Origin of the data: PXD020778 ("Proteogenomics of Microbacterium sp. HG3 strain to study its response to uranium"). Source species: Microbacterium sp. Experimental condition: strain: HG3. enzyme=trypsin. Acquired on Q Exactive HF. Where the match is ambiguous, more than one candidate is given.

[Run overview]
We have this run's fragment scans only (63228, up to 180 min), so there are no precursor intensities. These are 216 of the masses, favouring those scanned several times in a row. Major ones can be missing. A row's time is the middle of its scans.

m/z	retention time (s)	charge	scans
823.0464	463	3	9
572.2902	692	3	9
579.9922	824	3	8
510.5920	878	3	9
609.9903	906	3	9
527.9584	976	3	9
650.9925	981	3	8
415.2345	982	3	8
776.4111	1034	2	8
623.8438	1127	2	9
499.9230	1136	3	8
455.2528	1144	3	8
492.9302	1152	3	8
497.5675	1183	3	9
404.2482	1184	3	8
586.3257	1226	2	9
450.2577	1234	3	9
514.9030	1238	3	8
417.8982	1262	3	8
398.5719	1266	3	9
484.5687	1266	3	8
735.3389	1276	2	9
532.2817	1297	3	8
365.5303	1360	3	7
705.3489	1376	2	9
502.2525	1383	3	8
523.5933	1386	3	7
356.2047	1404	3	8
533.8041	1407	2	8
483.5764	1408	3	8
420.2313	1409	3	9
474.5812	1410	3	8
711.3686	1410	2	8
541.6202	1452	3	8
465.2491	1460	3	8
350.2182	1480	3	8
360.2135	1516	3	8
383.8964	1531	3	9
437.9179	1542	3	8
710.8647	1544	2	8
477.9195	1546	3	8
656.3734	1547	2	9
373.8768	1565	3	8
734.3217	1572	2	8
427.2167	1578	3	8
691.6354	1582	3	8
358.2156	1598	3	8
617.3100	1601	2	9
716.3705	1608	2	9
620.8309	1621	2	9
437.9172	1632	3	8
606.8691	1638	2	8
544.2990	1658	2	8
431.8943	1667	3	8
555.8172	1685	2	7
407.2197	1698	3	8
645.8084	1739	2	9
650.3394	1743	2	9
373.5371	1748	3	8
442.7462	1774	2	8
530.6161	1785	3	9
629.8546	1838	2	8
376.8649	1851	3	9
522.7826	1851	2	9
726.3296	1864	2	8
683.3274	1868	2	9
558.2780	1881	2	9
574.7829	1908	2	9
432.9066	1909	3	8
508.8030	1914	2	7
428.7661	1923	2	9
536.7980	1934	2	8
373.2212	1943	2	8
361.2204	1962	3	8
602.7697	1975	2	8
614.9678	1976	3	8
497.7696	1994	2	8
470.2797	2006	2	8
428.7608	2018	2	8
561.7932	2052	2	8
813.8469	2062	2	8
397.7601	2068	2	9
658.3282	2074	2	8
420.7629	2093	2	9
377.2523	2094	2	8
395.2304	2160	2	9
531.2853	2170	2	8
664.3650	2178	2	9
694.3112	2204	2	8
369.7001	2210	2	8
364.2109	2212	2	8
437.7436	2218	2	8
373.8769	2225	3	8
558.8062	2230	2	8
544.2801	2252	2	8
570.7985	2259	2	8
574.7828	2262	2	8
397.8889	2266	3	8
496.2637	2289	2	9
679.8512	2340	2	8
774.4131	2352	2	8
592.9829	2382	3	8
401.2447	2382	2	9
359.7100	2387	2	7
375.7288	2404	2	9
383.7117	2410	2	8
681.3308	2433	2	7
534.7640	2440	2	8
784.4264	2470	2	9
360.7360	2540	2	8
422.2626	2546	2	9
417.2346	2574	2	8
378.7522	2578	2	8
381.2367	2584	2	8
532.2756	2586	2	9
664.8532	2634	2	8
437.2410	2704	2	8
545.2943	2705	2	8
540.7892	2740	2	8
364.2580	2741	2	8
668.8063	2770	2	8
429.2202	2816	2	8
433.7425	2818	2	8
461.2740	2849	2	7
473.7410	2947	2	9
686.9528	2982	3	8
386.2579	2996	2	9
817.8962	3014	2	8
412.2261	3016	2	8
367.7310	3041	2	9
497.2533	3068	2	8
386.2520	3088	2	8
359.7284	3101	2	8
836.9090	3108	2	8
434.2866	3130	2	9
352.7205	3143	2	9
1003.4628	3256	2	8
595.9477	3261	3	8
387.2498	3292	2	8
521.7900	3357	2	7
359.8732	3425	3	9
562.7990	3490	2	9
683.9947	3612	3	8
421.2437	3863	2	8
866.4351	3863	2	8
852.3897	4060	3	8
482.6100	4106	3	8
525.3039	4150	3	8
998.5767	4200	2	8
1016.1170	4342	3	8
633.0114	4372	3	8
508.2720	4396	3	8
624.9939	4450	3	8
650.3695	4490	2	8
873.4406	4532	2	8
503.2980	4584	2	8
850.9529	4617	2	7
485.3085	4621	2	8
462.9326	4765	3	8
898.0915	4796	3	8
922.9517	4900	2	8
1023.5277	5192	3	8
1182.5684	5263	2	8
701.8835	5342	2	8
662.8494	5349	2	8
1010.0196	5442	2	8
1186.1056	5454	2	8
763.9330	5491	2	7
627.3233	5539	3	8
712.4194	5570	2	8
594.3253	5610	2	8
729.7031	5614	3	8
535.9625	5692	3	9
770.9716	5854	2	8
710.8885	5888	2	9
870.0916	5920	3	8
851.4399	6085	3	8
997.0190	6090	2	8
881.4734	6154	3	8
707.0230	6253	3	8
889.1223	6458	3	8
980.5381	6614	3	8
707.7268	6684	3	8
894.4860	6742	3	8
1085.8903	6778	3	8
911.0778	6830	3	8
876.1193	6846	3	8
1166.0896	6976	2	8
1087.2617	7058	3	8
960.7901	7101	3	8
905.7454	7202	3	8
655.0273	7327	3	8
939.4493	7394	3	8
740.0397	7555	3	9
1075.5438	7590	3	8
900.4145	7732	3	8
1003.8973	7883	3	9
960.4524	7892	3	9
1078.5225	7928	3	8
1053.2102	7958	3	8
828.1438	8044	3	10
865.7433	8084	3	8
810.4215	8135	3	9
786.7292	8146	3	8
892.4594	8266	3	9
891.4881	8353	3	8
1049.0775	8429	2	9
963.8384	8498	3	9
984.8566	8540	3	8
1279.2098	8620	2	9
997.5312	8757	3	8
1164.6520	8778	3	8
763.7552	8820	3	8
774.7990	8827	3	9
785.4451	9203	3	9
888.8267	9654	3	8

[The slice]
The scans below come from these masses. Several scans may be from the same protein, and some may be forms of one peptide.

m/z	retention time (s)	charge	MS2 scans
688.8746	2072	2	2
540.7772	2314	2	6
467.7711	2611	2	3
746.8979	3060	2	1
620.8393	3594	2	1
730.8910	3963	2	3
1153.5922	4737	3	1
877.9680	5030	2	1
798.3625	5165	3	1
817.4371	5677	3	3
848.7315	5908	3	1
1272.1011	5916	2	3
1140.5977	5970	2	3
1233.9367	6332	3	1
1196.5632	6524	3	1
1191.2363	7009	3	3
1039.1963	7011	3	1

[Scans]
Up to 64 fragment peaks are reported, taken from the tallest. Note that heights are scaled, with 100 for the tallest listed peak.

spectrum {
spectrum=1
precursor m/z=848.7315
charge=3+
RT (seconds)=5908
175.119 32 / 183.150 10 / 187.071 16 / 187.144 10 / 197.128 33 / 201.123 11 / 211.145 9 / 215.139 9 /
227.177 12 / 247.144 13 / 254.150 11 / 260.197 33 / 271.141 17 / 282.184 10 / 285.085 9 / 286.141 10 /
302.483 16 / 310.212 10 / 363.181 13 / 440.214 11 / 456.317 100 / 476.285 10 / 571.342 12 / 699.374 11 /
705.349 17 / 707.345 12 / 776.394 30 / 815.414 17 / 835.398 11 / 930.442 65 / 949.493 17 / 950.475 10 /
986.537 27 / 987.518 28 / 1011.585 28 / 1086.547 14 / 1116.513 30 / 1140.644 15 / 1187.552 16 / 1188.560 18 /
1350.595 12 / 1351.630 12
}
Peptide matches:
1. ATVDAYDGSVTLYAWDDEDPVLK isolated at M+1 | high
Interpreted peaks:
- 260.197: y2
- 456.317: y4
- 571.342: y5
- 815.414: y7
- 930.442: y8
- 1116.513: y9
- 1187.552: y10
- 254.150: b3-H2O
- 440.214: b5-H2O
- 286.141: internal-VDA
- 310.212: internal-PVL
- 1188.560: y10 M+1

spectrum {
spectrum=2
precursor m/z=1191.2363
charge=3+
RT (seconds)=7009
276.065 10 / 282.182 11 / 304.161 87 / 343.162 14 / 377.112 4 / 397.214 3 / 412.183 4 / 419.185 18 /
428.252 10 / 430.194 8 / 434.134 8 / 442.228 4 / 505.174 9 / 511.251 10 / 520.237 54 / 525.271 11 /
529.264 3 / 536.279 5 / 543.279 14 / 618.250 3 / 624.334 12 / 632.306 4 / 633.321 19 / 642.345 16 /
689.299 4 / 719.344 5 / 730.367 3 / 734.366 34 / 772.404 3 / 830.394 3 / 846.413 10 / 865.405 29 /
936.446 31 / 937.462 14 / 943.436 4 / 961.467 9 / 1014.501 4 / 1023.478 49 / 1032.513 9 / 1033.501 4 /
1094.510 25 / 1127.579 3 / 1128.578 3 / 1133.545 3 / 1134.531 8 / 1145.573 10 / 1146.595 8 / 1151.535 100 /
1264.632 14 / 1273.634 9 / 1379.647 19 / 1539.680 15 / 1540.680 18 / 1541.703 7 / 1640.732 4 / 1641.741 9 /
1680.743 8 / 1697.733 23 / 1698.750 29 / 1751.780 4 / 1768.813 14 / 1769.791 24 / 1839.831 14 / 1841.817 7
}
Peptide matches:
1. LSVQDVGFDALQSGTTLAAGTC(cam)DIGASAMTITDER | very high
Protein: Basic amino acid ABC transporter substrate-binding protein (F6W70_13265, A0AAD3X2S9, Microbacterium maritypicum)
Interpreted peaks:
- 304.161: y2
- 419.185: y3
- 520.237: y4
- 633.321: y5
- 734.366: y6
- 865.405: y7
- 936.446: y8
- 1023.478: y9
- 1094.510: y10
- 1151.535: y11
- 1264.632: y12
- 1379.647: y13
- 1539.680: y14
- 1640.732: y15
- 1697.733: y16
- 1768.813: y17
- 1839.831: y18
- 428.252: b4
- 543.279: b5
- 642.345: b6
- 961.467: b9
- 1032.513: b10
- 1145.573: b11
- 1273.634: b12
- 1133.545: y11-H2O
- 1134.531: y11-NH3
- 1680.743: y16-NH3
- 1751.780: y17-NH3
- 282.182: b3-H2O
- 525.271: b5-H2O
- 624.334: b6-H2O
- 943.436: b9-H2O
- 1014.501: b10-H2O
- 1127.579: b11-H2O
- 1128.578: b11-NH3
- 276.065: internal-C(cam)D
- 343.162: internal-VQD
- 377.112: internal-TC(cam)D
- 430.194: internal-SVQD
- 434.134: internal-GTC(cam)D
- 442.228: internal-VQDV
- 1540.680: y14 M+1
- 1698.750: y16 M+1

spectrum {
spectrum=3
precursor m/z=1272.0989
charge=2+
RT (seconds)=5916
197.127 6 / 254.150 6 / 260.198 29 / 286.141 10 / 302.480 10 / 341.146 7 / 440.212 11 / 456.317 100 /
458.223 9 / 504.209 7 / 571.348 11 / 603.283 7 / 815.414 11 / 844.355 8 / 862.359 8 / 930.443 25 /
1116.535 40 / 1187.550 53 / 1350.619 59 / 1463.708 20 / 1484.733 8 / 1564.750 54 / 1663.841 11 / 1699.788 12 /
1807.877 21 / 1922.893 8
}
Peptide matches:
1. ATVDAYDGSVTLYAWDDEDPVLK | very high
Interpreted peaks:
- 260.198: y2
- 456.317: y4
- 571.348: y5
- 815.414: y7
- 930.443: y8
- 1116.535: y9
- 1187.550: y10
- 1350.619: y11
- 1463.708: y12
- 1564.750: y13
- 1663.841: y14
- 1807.877: y16
- 1922.893: y17
- 458.223: b5
- 254.150: b3-H2O
- 440.212: b5-H2O
- 603.283: b6-H2O
- 862.359: b9-H2O
- 197.127: internal-PV
- 286.141: internal-VDA

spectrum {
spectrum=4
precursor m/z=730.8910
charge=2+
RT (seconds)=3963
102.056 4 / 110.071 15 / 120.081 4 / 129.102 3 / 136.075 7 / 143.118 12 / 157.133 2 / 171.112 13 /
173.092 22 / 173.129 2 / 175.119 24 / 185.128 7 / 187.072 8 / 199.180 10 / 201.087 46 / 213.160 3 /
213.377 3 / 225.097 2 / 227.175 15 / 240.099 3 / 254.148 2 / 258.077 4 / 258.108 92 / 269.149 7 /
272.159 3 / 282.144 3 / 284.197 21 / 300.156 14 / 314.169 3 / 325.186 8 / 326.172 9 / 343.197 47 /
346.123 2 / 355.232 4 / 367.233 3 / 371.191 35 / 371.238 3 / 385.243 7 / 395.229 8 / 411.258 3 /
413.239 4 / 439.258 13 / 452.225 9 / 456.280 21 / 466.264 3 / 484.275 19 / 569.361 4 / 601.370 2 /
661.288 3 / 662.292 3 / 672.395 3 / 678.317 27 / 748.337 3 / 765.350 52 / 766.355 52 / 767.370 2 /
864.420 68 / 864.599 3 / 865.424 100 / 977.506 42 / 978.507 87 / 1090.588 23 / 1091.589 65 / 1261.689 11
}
Peptide matches:
1. AEGLLIVSPEYNR | very high
Interpreted peaks:
- 175.119: y1
- 452.225: y3
- 678.317: y5
- 765.350: y6
- 864.420: y7
- 977.506: y8
- 1090.588: y9
- 201.087: b2
- 258.108: b3
- 371.191: b4
- 484.275: b5
- 661.288: y5-NH3
- 240.099: b3-H2O
- 466.264: b5-H2O
- 173.092: a2
- 343.197: a4
- 456.280: a5
- 143.118: internal-GL-CO
- 171.112: internal-GL
- 187.072: internal-EG
- 199.180: internal-LL-CO
- 213.160: internal-IV
- 227.175: internal-LL
- 282.144: internal-EGL-H2O
- 284.197: internal-GLL
- 300.156: internal-EGL
- 413.239: internal-EGLL
- 102.056: imm. E
- 136.075: imm. Y

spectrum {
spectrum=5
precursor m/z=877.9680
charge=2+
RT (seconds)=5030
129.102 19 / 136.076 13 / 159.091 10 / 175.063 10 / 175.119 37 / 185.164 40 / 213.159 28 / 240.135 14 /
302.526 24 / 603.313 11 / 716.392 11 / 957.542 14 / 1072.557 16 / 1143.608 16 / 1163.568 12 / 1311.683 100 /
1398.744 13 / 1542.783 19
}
Peptide matches:
1. VLGSSPAADQLIEAVER | very high
Interpreted peaks:
- 175.119: y1
- 603.313: y5
- 716.392: y6
- 957.542: y8
- 1072.557: y9
- 1143.608: y10
- 1311.683: y12
- 1398.744: y13
- 1542.783: y15
- 213.159: b2
- 185.164: a2
- 240.135: internal-PAA

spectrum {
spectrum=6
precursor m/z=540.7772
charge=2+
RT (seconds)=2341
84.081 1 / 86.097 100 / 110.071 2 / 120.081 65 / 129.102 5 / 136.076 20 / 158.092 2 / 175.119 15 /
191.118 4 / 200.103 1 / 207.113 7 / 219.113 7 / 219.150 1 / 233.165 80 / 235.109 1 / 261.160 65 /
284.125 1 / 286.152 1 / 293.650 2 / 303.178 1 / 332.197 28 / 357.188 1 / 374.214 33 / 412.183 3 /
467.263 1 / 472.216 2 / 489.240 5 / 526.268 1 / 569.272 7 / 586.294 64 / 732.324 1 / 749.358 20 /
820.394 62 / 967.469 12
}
Peptide matches:
1. IFAYPDAQR | very high
Interpreted peaks:
- 175.119: y1
- 303.178: y2
- 374.214: y3
- 489.240: y4
- 586.294: y5
- 293.650: y5^2+
- 749.358: y6
- 820.394: y7
- 967.469: y8
- 261.160: b2
- 332.197: b3
- 158.092: y1-NH3
- 286.152: y2-NH3
- 357.188: y3-NH3
- 472.216: y4-NH3
- 569.272: y5-NH3
- 732.324: y6-NH3
- 233.165: a2
- 191.118: internal-FA-CO
- 200.103: internal-AQ
- 207.113: internal-AY-CO
- 219.113: internal-FA
- 235.109: internal-AY
- 284.125: internal-PDA
- 412.183: internal-PDAQ
- 86.097: imm. L/I
- 120.081: imm. F
- 136.076: imm. Y

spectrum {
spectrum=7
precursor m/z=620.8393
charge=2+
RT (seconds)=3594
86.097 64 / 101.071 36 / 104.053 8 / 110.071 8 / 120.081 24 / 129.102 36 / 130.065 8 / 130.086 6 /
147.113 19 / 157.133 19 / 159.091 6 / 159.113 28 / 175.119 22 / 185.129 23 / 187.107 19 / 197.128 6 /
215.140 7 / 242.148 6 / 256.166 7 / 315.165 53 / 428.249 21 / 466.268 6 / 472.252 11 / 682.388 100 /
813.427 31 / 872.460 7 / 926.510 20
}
Peptide matches:
1. SVQLMPLPAER | very high
Interpreted peaks:
- 175.119: y1
- 472.252: y4
- 682.388: y6
- 813.427: y7
- 926.510: y8
- 187.107: b2
- 315.165: b3
- 428.249: b4
- 159.113: a2
- 242.148: internal-QL
- 86.097: imm. L/I
- 101.071: imm. Q
- 104.053: imm. M

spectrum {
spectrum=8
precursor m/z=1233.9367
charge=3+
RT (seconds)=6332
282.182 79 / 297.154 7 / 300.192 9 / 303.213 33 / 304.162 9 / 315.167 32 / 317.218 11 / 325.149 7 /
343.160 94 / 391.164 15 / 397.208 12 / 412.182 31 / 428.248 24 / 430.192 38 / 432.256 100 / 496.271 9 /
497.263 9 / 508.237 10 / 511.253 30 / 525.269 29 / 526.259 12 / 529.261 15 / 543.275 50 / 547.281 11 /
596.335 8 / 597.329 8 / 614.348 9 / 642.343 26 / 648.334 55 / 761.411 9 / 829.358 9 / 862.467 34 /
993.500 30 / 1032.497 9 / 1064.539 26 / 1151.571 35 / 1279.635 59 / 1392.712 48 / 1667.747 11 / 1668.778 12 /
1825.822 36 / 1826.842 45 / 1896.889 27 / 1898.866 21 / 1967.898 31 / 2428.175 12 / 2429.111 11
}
Against scan 2, the neutral mass is about 128.10 Da heavier. Shared peaks include that scan's b4, b5, b6 and b10. Moved by the same mass: that scan's y2 to 432.256 (y3 here), y3 to 547.281 (y4 here), y4 to 648.334 (y5 here), y5 to 761.411 (y6 here), y6 to 862.467 (y7 here).
Peptide matches:
1. LSVQDVGFDALQSGTTLAAGTC(cam)DIGASAMTITDERK | very high
Protein: Basic amino acid ABC transporter substrate-binding protein (F6W70_13265, A0AAD3X2S9, Microbacterium maritypicum)
Interpreted peaks:
- 303.213: y2
- 432.256: y3
- 547.281: y4
- 648.334: y5
- 761.411: y6
- 862.467: y7
- 993.500: y8
- 1064.539: y9
- 1151.571: y10
- 1279.635: y12
- 1392.712: y13
- 1667.747: y15
- 1825.822: y17
- 1896.889: y18
- 1967.898: y19
- 300.192: b3
- 428.248: b4
- 543.275: b5
- 642.343: b6
- 1032.497: b10
- 282.182: b3-H2O
- 525.269: b5-H2O
- 614.348: a6
- 297.154: internal-SVQ-H2O
- 304.162: internal-VGF
- 315.167: internal-SVQ
- 343.160: internal-VQD
- 391.164: internal-SAMT
- 430.192: internal-SVQD

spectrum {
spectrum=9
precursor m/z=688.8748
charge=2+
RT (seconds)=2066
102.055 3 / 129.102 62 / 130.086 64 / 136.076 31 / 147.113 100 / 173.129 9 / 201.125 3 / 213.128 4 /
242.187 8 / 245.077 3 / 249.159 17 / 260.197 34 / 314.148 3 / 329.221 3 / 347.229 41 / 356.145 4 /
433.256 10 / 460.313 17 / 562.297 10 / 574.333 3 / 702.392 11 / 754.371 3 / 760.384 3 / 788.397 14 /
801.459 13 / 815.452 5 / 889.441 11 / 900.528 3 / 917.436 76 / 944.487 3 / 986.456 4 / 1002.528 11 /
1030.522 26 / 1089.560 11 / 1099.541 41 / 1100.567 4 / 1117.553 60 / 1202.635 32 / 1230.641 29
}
Peptide matches:
1. YLREPEEISIK | very high
Interpreted peaks:
- 147.113: y1
- 260.197: y2
- 347.229: y3
- 460.313: y4
- 815.452: y7
- 944.487: y8
- 433.256: b3
- 562.297: b4
- 788.397: b6
- 917.436: b7
- 1030.522: b8
- 1117.553: b9
- 1230.641: b10
- 129.102: y1-H2O
- 130.086: y1-NH3
- 242.187: y2-H2O
- 329.221: y3-H2O
- 1099.541: b9-H2O
- 249.159: a2
- 889.441: a7
- 1002.528: a8
- 1089.560: a9
- 1202.635: a10
- 173.129: internal-IS-CO
- 201.125: internal-IS
- 356.145: internal-EPE
- 102.055: imm. E
- 136.076: imm. Y
Apparently also in the isolation window: YAGNAVVGAAGTVAR, 2+, precursor 688.87. Ions: y6 574.333, y8 702.392, y9 801.459, y10 900.528

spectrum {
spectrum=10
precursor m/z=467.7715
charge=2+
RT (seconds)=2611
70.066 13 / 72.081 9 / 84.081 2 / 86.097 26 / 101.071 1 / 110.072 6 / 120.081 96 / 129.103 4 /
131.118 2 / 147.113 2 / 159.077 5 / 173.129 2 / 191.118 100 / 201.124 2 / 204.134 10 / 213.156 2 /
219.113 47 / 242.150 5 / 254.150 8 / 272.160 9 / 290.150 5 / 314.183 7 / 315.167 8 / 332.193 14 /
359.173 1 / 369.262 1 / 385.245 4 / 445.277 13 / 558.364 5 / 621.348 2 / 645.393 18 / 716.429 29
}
Peptide matches:
1. AFASIIQGK | very high
Interpreted peaks:
- 147.113: y1
- 204.134: y2
- 332.193: y3
- 445.277: y4
- 558.364: y5
- 645.393: y6
- 716.429: y7
- 219.113: b2
- 290.150: b3
- 129.103: y1-H2O
- 314.183: y3-H2O
- 315.167: y3-NH3
- 359.173: b4-H2O
- 191.118: a2
- 159.077: internal-AS
- 173.129: internal-SI-CO
- 201.124: internal-SI
- 242.150: internal-IQ
- 254.150: internal-ASI-H2O
- 272.160: internal-ASI
- 385.245: internal-ASII
- 84.081: imm. K-NH3
- 86.097: imm. L/I
- 101.071: imm. Q
- 120.081: imm. F

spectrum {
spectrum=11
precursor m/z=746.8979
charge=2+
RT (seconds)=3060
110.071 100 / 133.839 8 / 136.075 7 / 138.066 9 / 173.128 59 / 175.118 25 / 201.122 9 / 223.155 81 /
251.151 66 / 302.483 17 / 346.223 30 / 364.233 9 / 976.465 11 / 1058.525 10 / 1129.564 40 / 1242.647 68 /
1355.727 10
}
Peptide matches:
1. HLLANTFTSAYVR | high
Interpreted peaks:
- 175.118: y1
- 1058.525: y9
- 1129.564: y10
- 1242.647: y11
- 1355.727: y12
- 251.151: b2
- 364.233: b3
- 346.223: b3-H2O
- 223.155: a2
- 110.071: imm. H
- 136.075: imm. Y

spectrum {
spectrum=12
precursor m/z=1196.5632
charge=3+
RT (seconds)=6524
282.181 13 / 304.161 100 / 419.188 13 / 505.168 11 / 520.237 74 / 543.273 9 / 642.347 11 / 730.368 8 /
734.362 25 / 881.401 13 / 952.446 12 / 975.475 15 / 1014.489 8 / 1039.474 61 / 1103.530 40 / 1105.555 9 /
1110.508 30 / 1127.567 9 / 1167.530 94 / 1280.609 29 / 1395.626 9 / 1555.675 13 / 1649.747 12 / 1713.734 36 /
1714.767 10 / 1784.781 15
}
Compared with scan 2, this peptide measures about 15.98 Da heavier. Recurring here: that scan's b5, b6, y2, y3, y4 and y6. Moved by the same mass: scan 2's y7 to 881.401, y8 to 952.446, y9 to 1039.474, y10 to 1110.508, y11 to 1167.530.
Peptide matches:
1. LSVQDVGFDALQSGTTLAAGTC(cam)DIGASAM(ox)TITDER | high
Protein: Basic amino acid ABC transporter substrate-binding protein (F6W70_13265, A0AAD3X2S9, Microbacterium maritypicum)
Interpreted peaks:
- 304.161: y2
- 419.188: y3
- 520.237: y4
- 734.362: y6
- 881.401: y7
- 952.446: y8
- 1039.474: y9
- 1110.508: y10
- 1167.530: y11
- 1280.609: y12
- 1395.626: y13
- 1555.675: y14
- 1713.734: y16
- 1784.781: y17
- 543.273: b5
- 642.347: b6
- 975.475: y9-CH4SO
- 1103.530: y11-CH4SO
- 1649.747: y16-CH4SO
- 282.181: b3-H2O
- 1014.489: b10-H2O
- 1127.567: b11-H2O

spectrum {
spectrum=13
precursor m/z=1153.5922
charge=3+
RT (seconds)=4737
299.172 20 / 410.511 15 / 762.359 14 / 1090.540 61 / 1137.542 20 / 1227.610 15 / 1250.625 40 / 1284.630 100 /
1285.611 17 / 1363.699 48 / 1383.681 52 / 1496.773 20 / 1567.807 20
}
Peptide matches:
1. VAGALAAEHMADLIGGEGQVAIVGHSQINSTGVER isolated at M+1 | moderate
2. VAGALAAEHMADLIGGEGEVAIVGHSQINSTGVER | very low
Different peptides fit this precursor.
Interpreted peaks, assuming the first:
- 762.359: y7
- 1090.540: y10
- 1227.610: y11
- 1284.630: y12
- 1383.681: y13
- 1496.773: y14
- 1567.807: y15
- 299.172: b4
- 1137.542: b12
- 1250.625: b13
- 1363.699: b14

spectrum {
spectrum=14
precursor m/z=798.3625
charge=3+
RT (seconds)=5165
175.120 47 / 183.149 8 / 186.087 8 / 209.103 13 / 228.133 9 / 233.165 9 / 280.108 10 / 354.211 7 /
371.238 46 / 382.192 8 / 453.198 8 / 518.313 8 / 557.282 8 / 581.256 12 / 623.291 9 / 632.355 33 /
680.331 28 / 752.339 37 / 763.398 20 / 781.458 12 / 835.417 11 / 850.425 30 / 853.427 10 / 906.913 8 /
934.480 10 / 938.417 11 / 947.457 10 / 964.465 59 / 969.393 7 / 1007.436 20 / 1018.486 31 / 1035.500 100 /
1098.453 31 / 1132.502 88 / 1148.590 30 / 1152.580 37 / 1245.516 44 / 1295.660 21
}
Peptide matches:
1. AHTQANEWC(cam)FIANSMNFPVR | high
Protein: OsmC family protein (PWF71_09955, A0AAJ5SG67, Microbacterium maritypicum)
Interpreted peaks:
- 175.120: y1
- 371.238: y3
- 518.313: y4
- 632.355: y5
- 763.398: y6
- 850.425: y7
- 964.465: y8
- 1035.500: y9
- 1148.590: y10
- 1295.660: y11
- 209.103: b2
- 623.291: b6
- 752.339: b7
- 938.417: b8
- 1098.453: b9
- 1245.516: b10
- 354.211: y3-NH3
- 947.457: y8-NH3
- 1018.486: y9-NH3
- 186.087: internal-AN

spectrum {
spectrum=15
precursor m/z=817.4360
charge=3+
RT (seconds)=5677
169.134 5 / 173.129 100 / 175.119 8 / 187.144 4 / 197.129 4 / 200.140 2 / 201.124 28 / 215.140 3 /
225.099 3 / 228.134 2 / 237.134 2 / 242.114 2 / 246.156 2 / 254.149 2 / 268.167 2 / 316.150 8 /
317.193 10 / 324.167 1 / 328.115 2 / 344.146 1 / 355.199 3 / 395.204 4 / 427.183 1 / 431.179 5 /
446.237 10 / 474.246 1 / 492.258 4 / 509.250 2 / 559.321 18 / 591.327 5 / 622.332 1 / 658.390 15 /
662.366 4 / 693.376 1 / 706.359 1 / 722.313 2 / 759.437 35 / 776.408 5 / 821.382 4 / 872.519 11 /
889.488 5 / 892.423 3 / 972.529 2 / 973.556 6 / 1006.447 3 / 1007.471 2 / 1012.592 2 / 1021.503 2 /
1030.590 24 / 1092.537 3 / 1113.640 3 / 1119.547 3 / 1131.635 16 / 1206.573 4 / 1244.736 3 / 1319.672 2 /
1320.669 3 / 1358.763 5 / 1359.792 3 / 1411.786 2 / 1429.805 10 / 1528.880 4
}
Peptide matches:
1. SIDDPVASHVANLTGTLTVLEAAR | very high
Interpreted peaks:
- 175.119: y1
- 246.156: y2
- 317.193: y3
- 446.237: y4
- 559.321: y5
- 658.390: y6
- 759.437: y7
- 872.519: y8
- 973.556: y9
- 1030.590: y10
- 1131.635: y11
- 1244.736: y12
- 1358.763: y13
- 1429.805: y14
- 1528.880: y15
- 201.124: b2
- 316.150: b3
- 431.179: b4
- 1021.503: b10
- 1092.537: b11
- 1206.573: b12
- 1319.672: b13
- 1012.592: y10-H2O
- 1113.640: y11-H2O
- 1411.786: y14-H2O
- 173.129: a2
- 169.134: internal-PV-CO
- 187.144: internal-LT-CO
- 197.129: internal-PV
- 200.140: internal-NL-CO
- 215.140: internal-LT
- 225.099: internal-SH
- 228.134: internal-NL
- 237.134: internal-HV
- 268.167: internal-PVA
- 324.167: internal-SHV
- 328.115: internal-DDP
- 344.146: internal-IDD
- 355.199: internal-PVAS
- 395.204: internal-VASH
- 427.183: internal-DDPV
- 492.258: internal-PVASH
- 591.327: internal-PVASHV
- 1320.669: b13 M+1

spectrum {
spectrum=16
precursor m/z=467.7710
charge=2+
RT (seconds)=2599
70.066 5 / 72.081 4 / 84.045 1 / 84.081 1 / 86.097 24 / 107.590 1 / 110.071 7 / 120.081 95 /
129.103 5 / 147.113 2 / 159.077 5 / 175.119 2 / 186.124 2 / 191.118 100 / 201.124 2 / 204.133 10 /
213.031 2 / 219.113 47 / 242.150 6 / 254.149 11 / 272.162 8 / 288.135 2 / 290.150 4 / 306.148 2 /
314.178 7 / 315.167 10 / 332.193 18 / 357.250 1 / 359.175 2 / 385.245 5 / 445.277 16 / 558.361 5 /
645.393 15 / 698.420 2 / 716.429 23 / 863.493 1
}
Same precursor as scan 10 and at about the same time. Shared peaks include that scan's b3, y1, y2, y3, y4, y5, y6 and y7.
Peptide matches:
1. AFASIIQGK | very high
Interpreted peaks:
- 147.113: y1
- 204.133: y2
- 332.193: y3
- 445.277: y4
- 558.361: y5
- 645.393: y6
- 716.429: y7
- 863.493: y8
- 219.113: b2
- 290.150: b3
- 129.103: y1-H2O
- 186.124: y2-H2O
- 315.167: y3-NH3
- 698.420: y7-H2O
- 359.175: b4-H2O
- 191.118: a2
- 159.077: internal-AS
- 201.124: internal-SI
- 242.150: internal-IQ
- 254.149: internal-ASI-H2O
- 272.162: internal-ASI
- 385.245: internal-ASII
- 84.045: imm. Q-NH3
- 84.081: imm. K-NH3
- 86.097: imm. L/I
- 120.081: imm. F

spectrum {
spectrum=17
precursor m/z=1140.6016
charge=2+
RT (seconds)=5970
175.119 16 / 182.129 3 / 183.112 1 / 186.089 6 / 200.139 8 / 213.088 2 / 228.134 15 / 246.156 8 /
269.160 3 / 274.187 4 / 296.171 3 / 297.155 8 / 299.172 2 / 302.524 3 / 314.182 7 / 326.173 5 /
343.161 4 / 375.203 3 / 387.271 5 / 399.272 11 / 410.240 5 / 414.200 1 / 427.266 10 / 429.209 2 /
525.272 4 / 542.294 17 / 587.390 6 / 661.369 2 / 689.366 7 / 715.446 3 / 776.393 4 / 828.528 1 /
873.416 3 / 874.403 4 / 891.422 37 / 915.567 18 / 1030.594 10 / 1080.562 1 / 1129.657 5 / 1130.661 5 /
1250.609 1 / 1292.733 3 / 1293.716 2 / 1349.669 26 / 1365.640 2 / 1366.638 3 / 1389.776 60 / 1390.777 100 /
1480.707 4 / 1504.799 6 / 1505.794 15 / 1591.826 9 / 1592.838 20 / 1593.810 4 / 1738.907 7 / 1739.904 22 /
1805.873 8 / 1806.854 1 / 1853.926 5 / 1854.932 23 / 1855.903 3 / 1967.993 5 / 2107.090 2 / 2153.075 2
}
Peptide matches:
1. KANLDFSDPYVDSLQSLLVR | low
2. KANIDFSDPYVDSLQSLLVR | low
Leucine and isoleucine cannot be told apart here.
Protein: Basic amino acid ABC transporter substrate-binding protein (F6W70_13265, A0AAD3X2S9, Microbacterium maritypicum)
Interpreted peaks, assuming the first:
- 175.119: y1
- 274.187: y2
- 387.271: y3
- 587.390: y5
- 715.446: y6
- 828.528: y7
- 915.567: y8
- 1030.594: y9
- 1129.657: y10
- 1292.733: y11
- 1389.776: y12
- 1504.799: y13
- 1591.826: y14
- 1738.907: y15
- 1853.926: y16
- 200.139: b2
- 314.182: b3
- 427.266: b4
- 542.294: b5
- 689.366: b6
- 776.393: b7
- 891.422: b8
- 1250.609: b11
- 1365.640: b12
- 182.129: b2-H2O
- 183.112: b2-NH3
- 296.171: b3-H2O
- 297.155: b3-NH3
- 410.240: b4-NH3
- 525.272: b5-NH3
- 873.416: b8-H2O
- 874.403: b8-NH3
- 399.272: a4
- 661.369: a6
- 186.089: internal-AN
- 213.088: internal-DP
- 299.172: internal-ANL
- 343.161: internal-NLD
- 414.200: internal-ANLD
- 1130.661: y10 M+1
- 1390.777: y12 M+1
Apparently also in the isolation window: VQFTPDLMPGDVTGSLVYDAR, 2+, precursor 1141.07. Ions: b2 228.134, y2 246.156, b3 375.203, y10 1080.562, y13 1349.669, y14 1480.707, y17 1805.873

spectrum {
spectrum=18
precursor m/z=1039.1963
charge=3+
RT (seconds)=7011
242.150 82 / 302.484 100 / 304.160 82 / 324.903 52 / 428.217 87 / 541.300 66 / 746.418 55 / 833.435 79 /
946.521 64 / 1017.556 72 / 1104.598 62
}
Peptide matches:
1. GALADIPDPALQASLYETGGASAISVLTEER | high
Interpreted peaks:
- 304.160: y2
- 746.418: y6
- 833.435: y7
- 946.521: y8
- 1017.556: y9
- 1104.598: y10
- 242.150: b3
- 428.217: b5
- 541.300: b6

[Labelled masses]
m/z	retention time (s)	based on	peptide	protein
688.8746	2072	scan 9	YLREPEEISIK	-
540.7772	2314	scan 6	IFAYPDAQR	-
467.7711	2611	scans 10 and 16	AFASIIQGK	-
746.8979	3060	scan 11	HLLANTFTSAYVR	-
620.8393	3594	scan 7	SVQLMPLPAER	-
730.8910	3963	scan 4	AEGLLIVSPEYNR	-
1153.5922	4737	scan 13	VAGALAAEHMADLIGGEGQVAIVGHSQINSTGVER isolated at M+1 (uncertain)	-
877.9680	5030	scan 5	VLGSSPAADQLIEAVER	-
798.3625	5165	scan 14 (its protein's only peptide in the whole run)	AHTQANEWC(cam)FIANSMNFPVR	OsmC family protein (A0AAJ5SG67) (rests on one peptide)
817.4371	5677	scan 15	SIDDPVASHVANLTGTLTVLEAAR	-
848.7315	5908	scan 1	ATVDAYDGSVTLYAWDDEDPVLK isolated at M+1	-
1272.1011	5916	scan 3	ATVDAYDGSVTLYAWDDEDPVLK	-
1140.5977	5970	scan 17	KANLDFSDPYVDSLQSLLVR (I or L uncertain)	Basic amino acid ABC transporter substrate-binding protein (A0AAD3X2S9)
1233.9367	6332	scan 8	LSVQDVGFDALQSGTTLAAGTC(cam)DIGASAMTITDERK	Basic amino acid ABC transporter substrate-binding protein (A0AAD3X2S9)
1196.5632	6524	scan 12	LSVQDVGFDALQSGTTLAAGTC(cam)DIGASAM(ox)TITDER	Basic amino acid ABC transporter substrate-binding protein (A0AAD3X2S9)
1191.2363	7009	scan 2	LSVQDVGFDALQSGTTLAAGTC(cam)DIGASAMTITDER	Basic amino acid ABC transporter substrate-binding protein (A0AAD3X2S9)
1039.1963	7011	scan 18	GALADIPDPALQASLYETGGASAISVLTEER	-

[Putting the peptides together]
- Scans 2, 8, 12 and 17: 3 peptides of Basic amino acid ABC transporter substrate-binding protein (F6W70_13265, A0AAD3X2S9, Microbacterium maritypicum). These scans cover residues 91-145 of its 272 residues.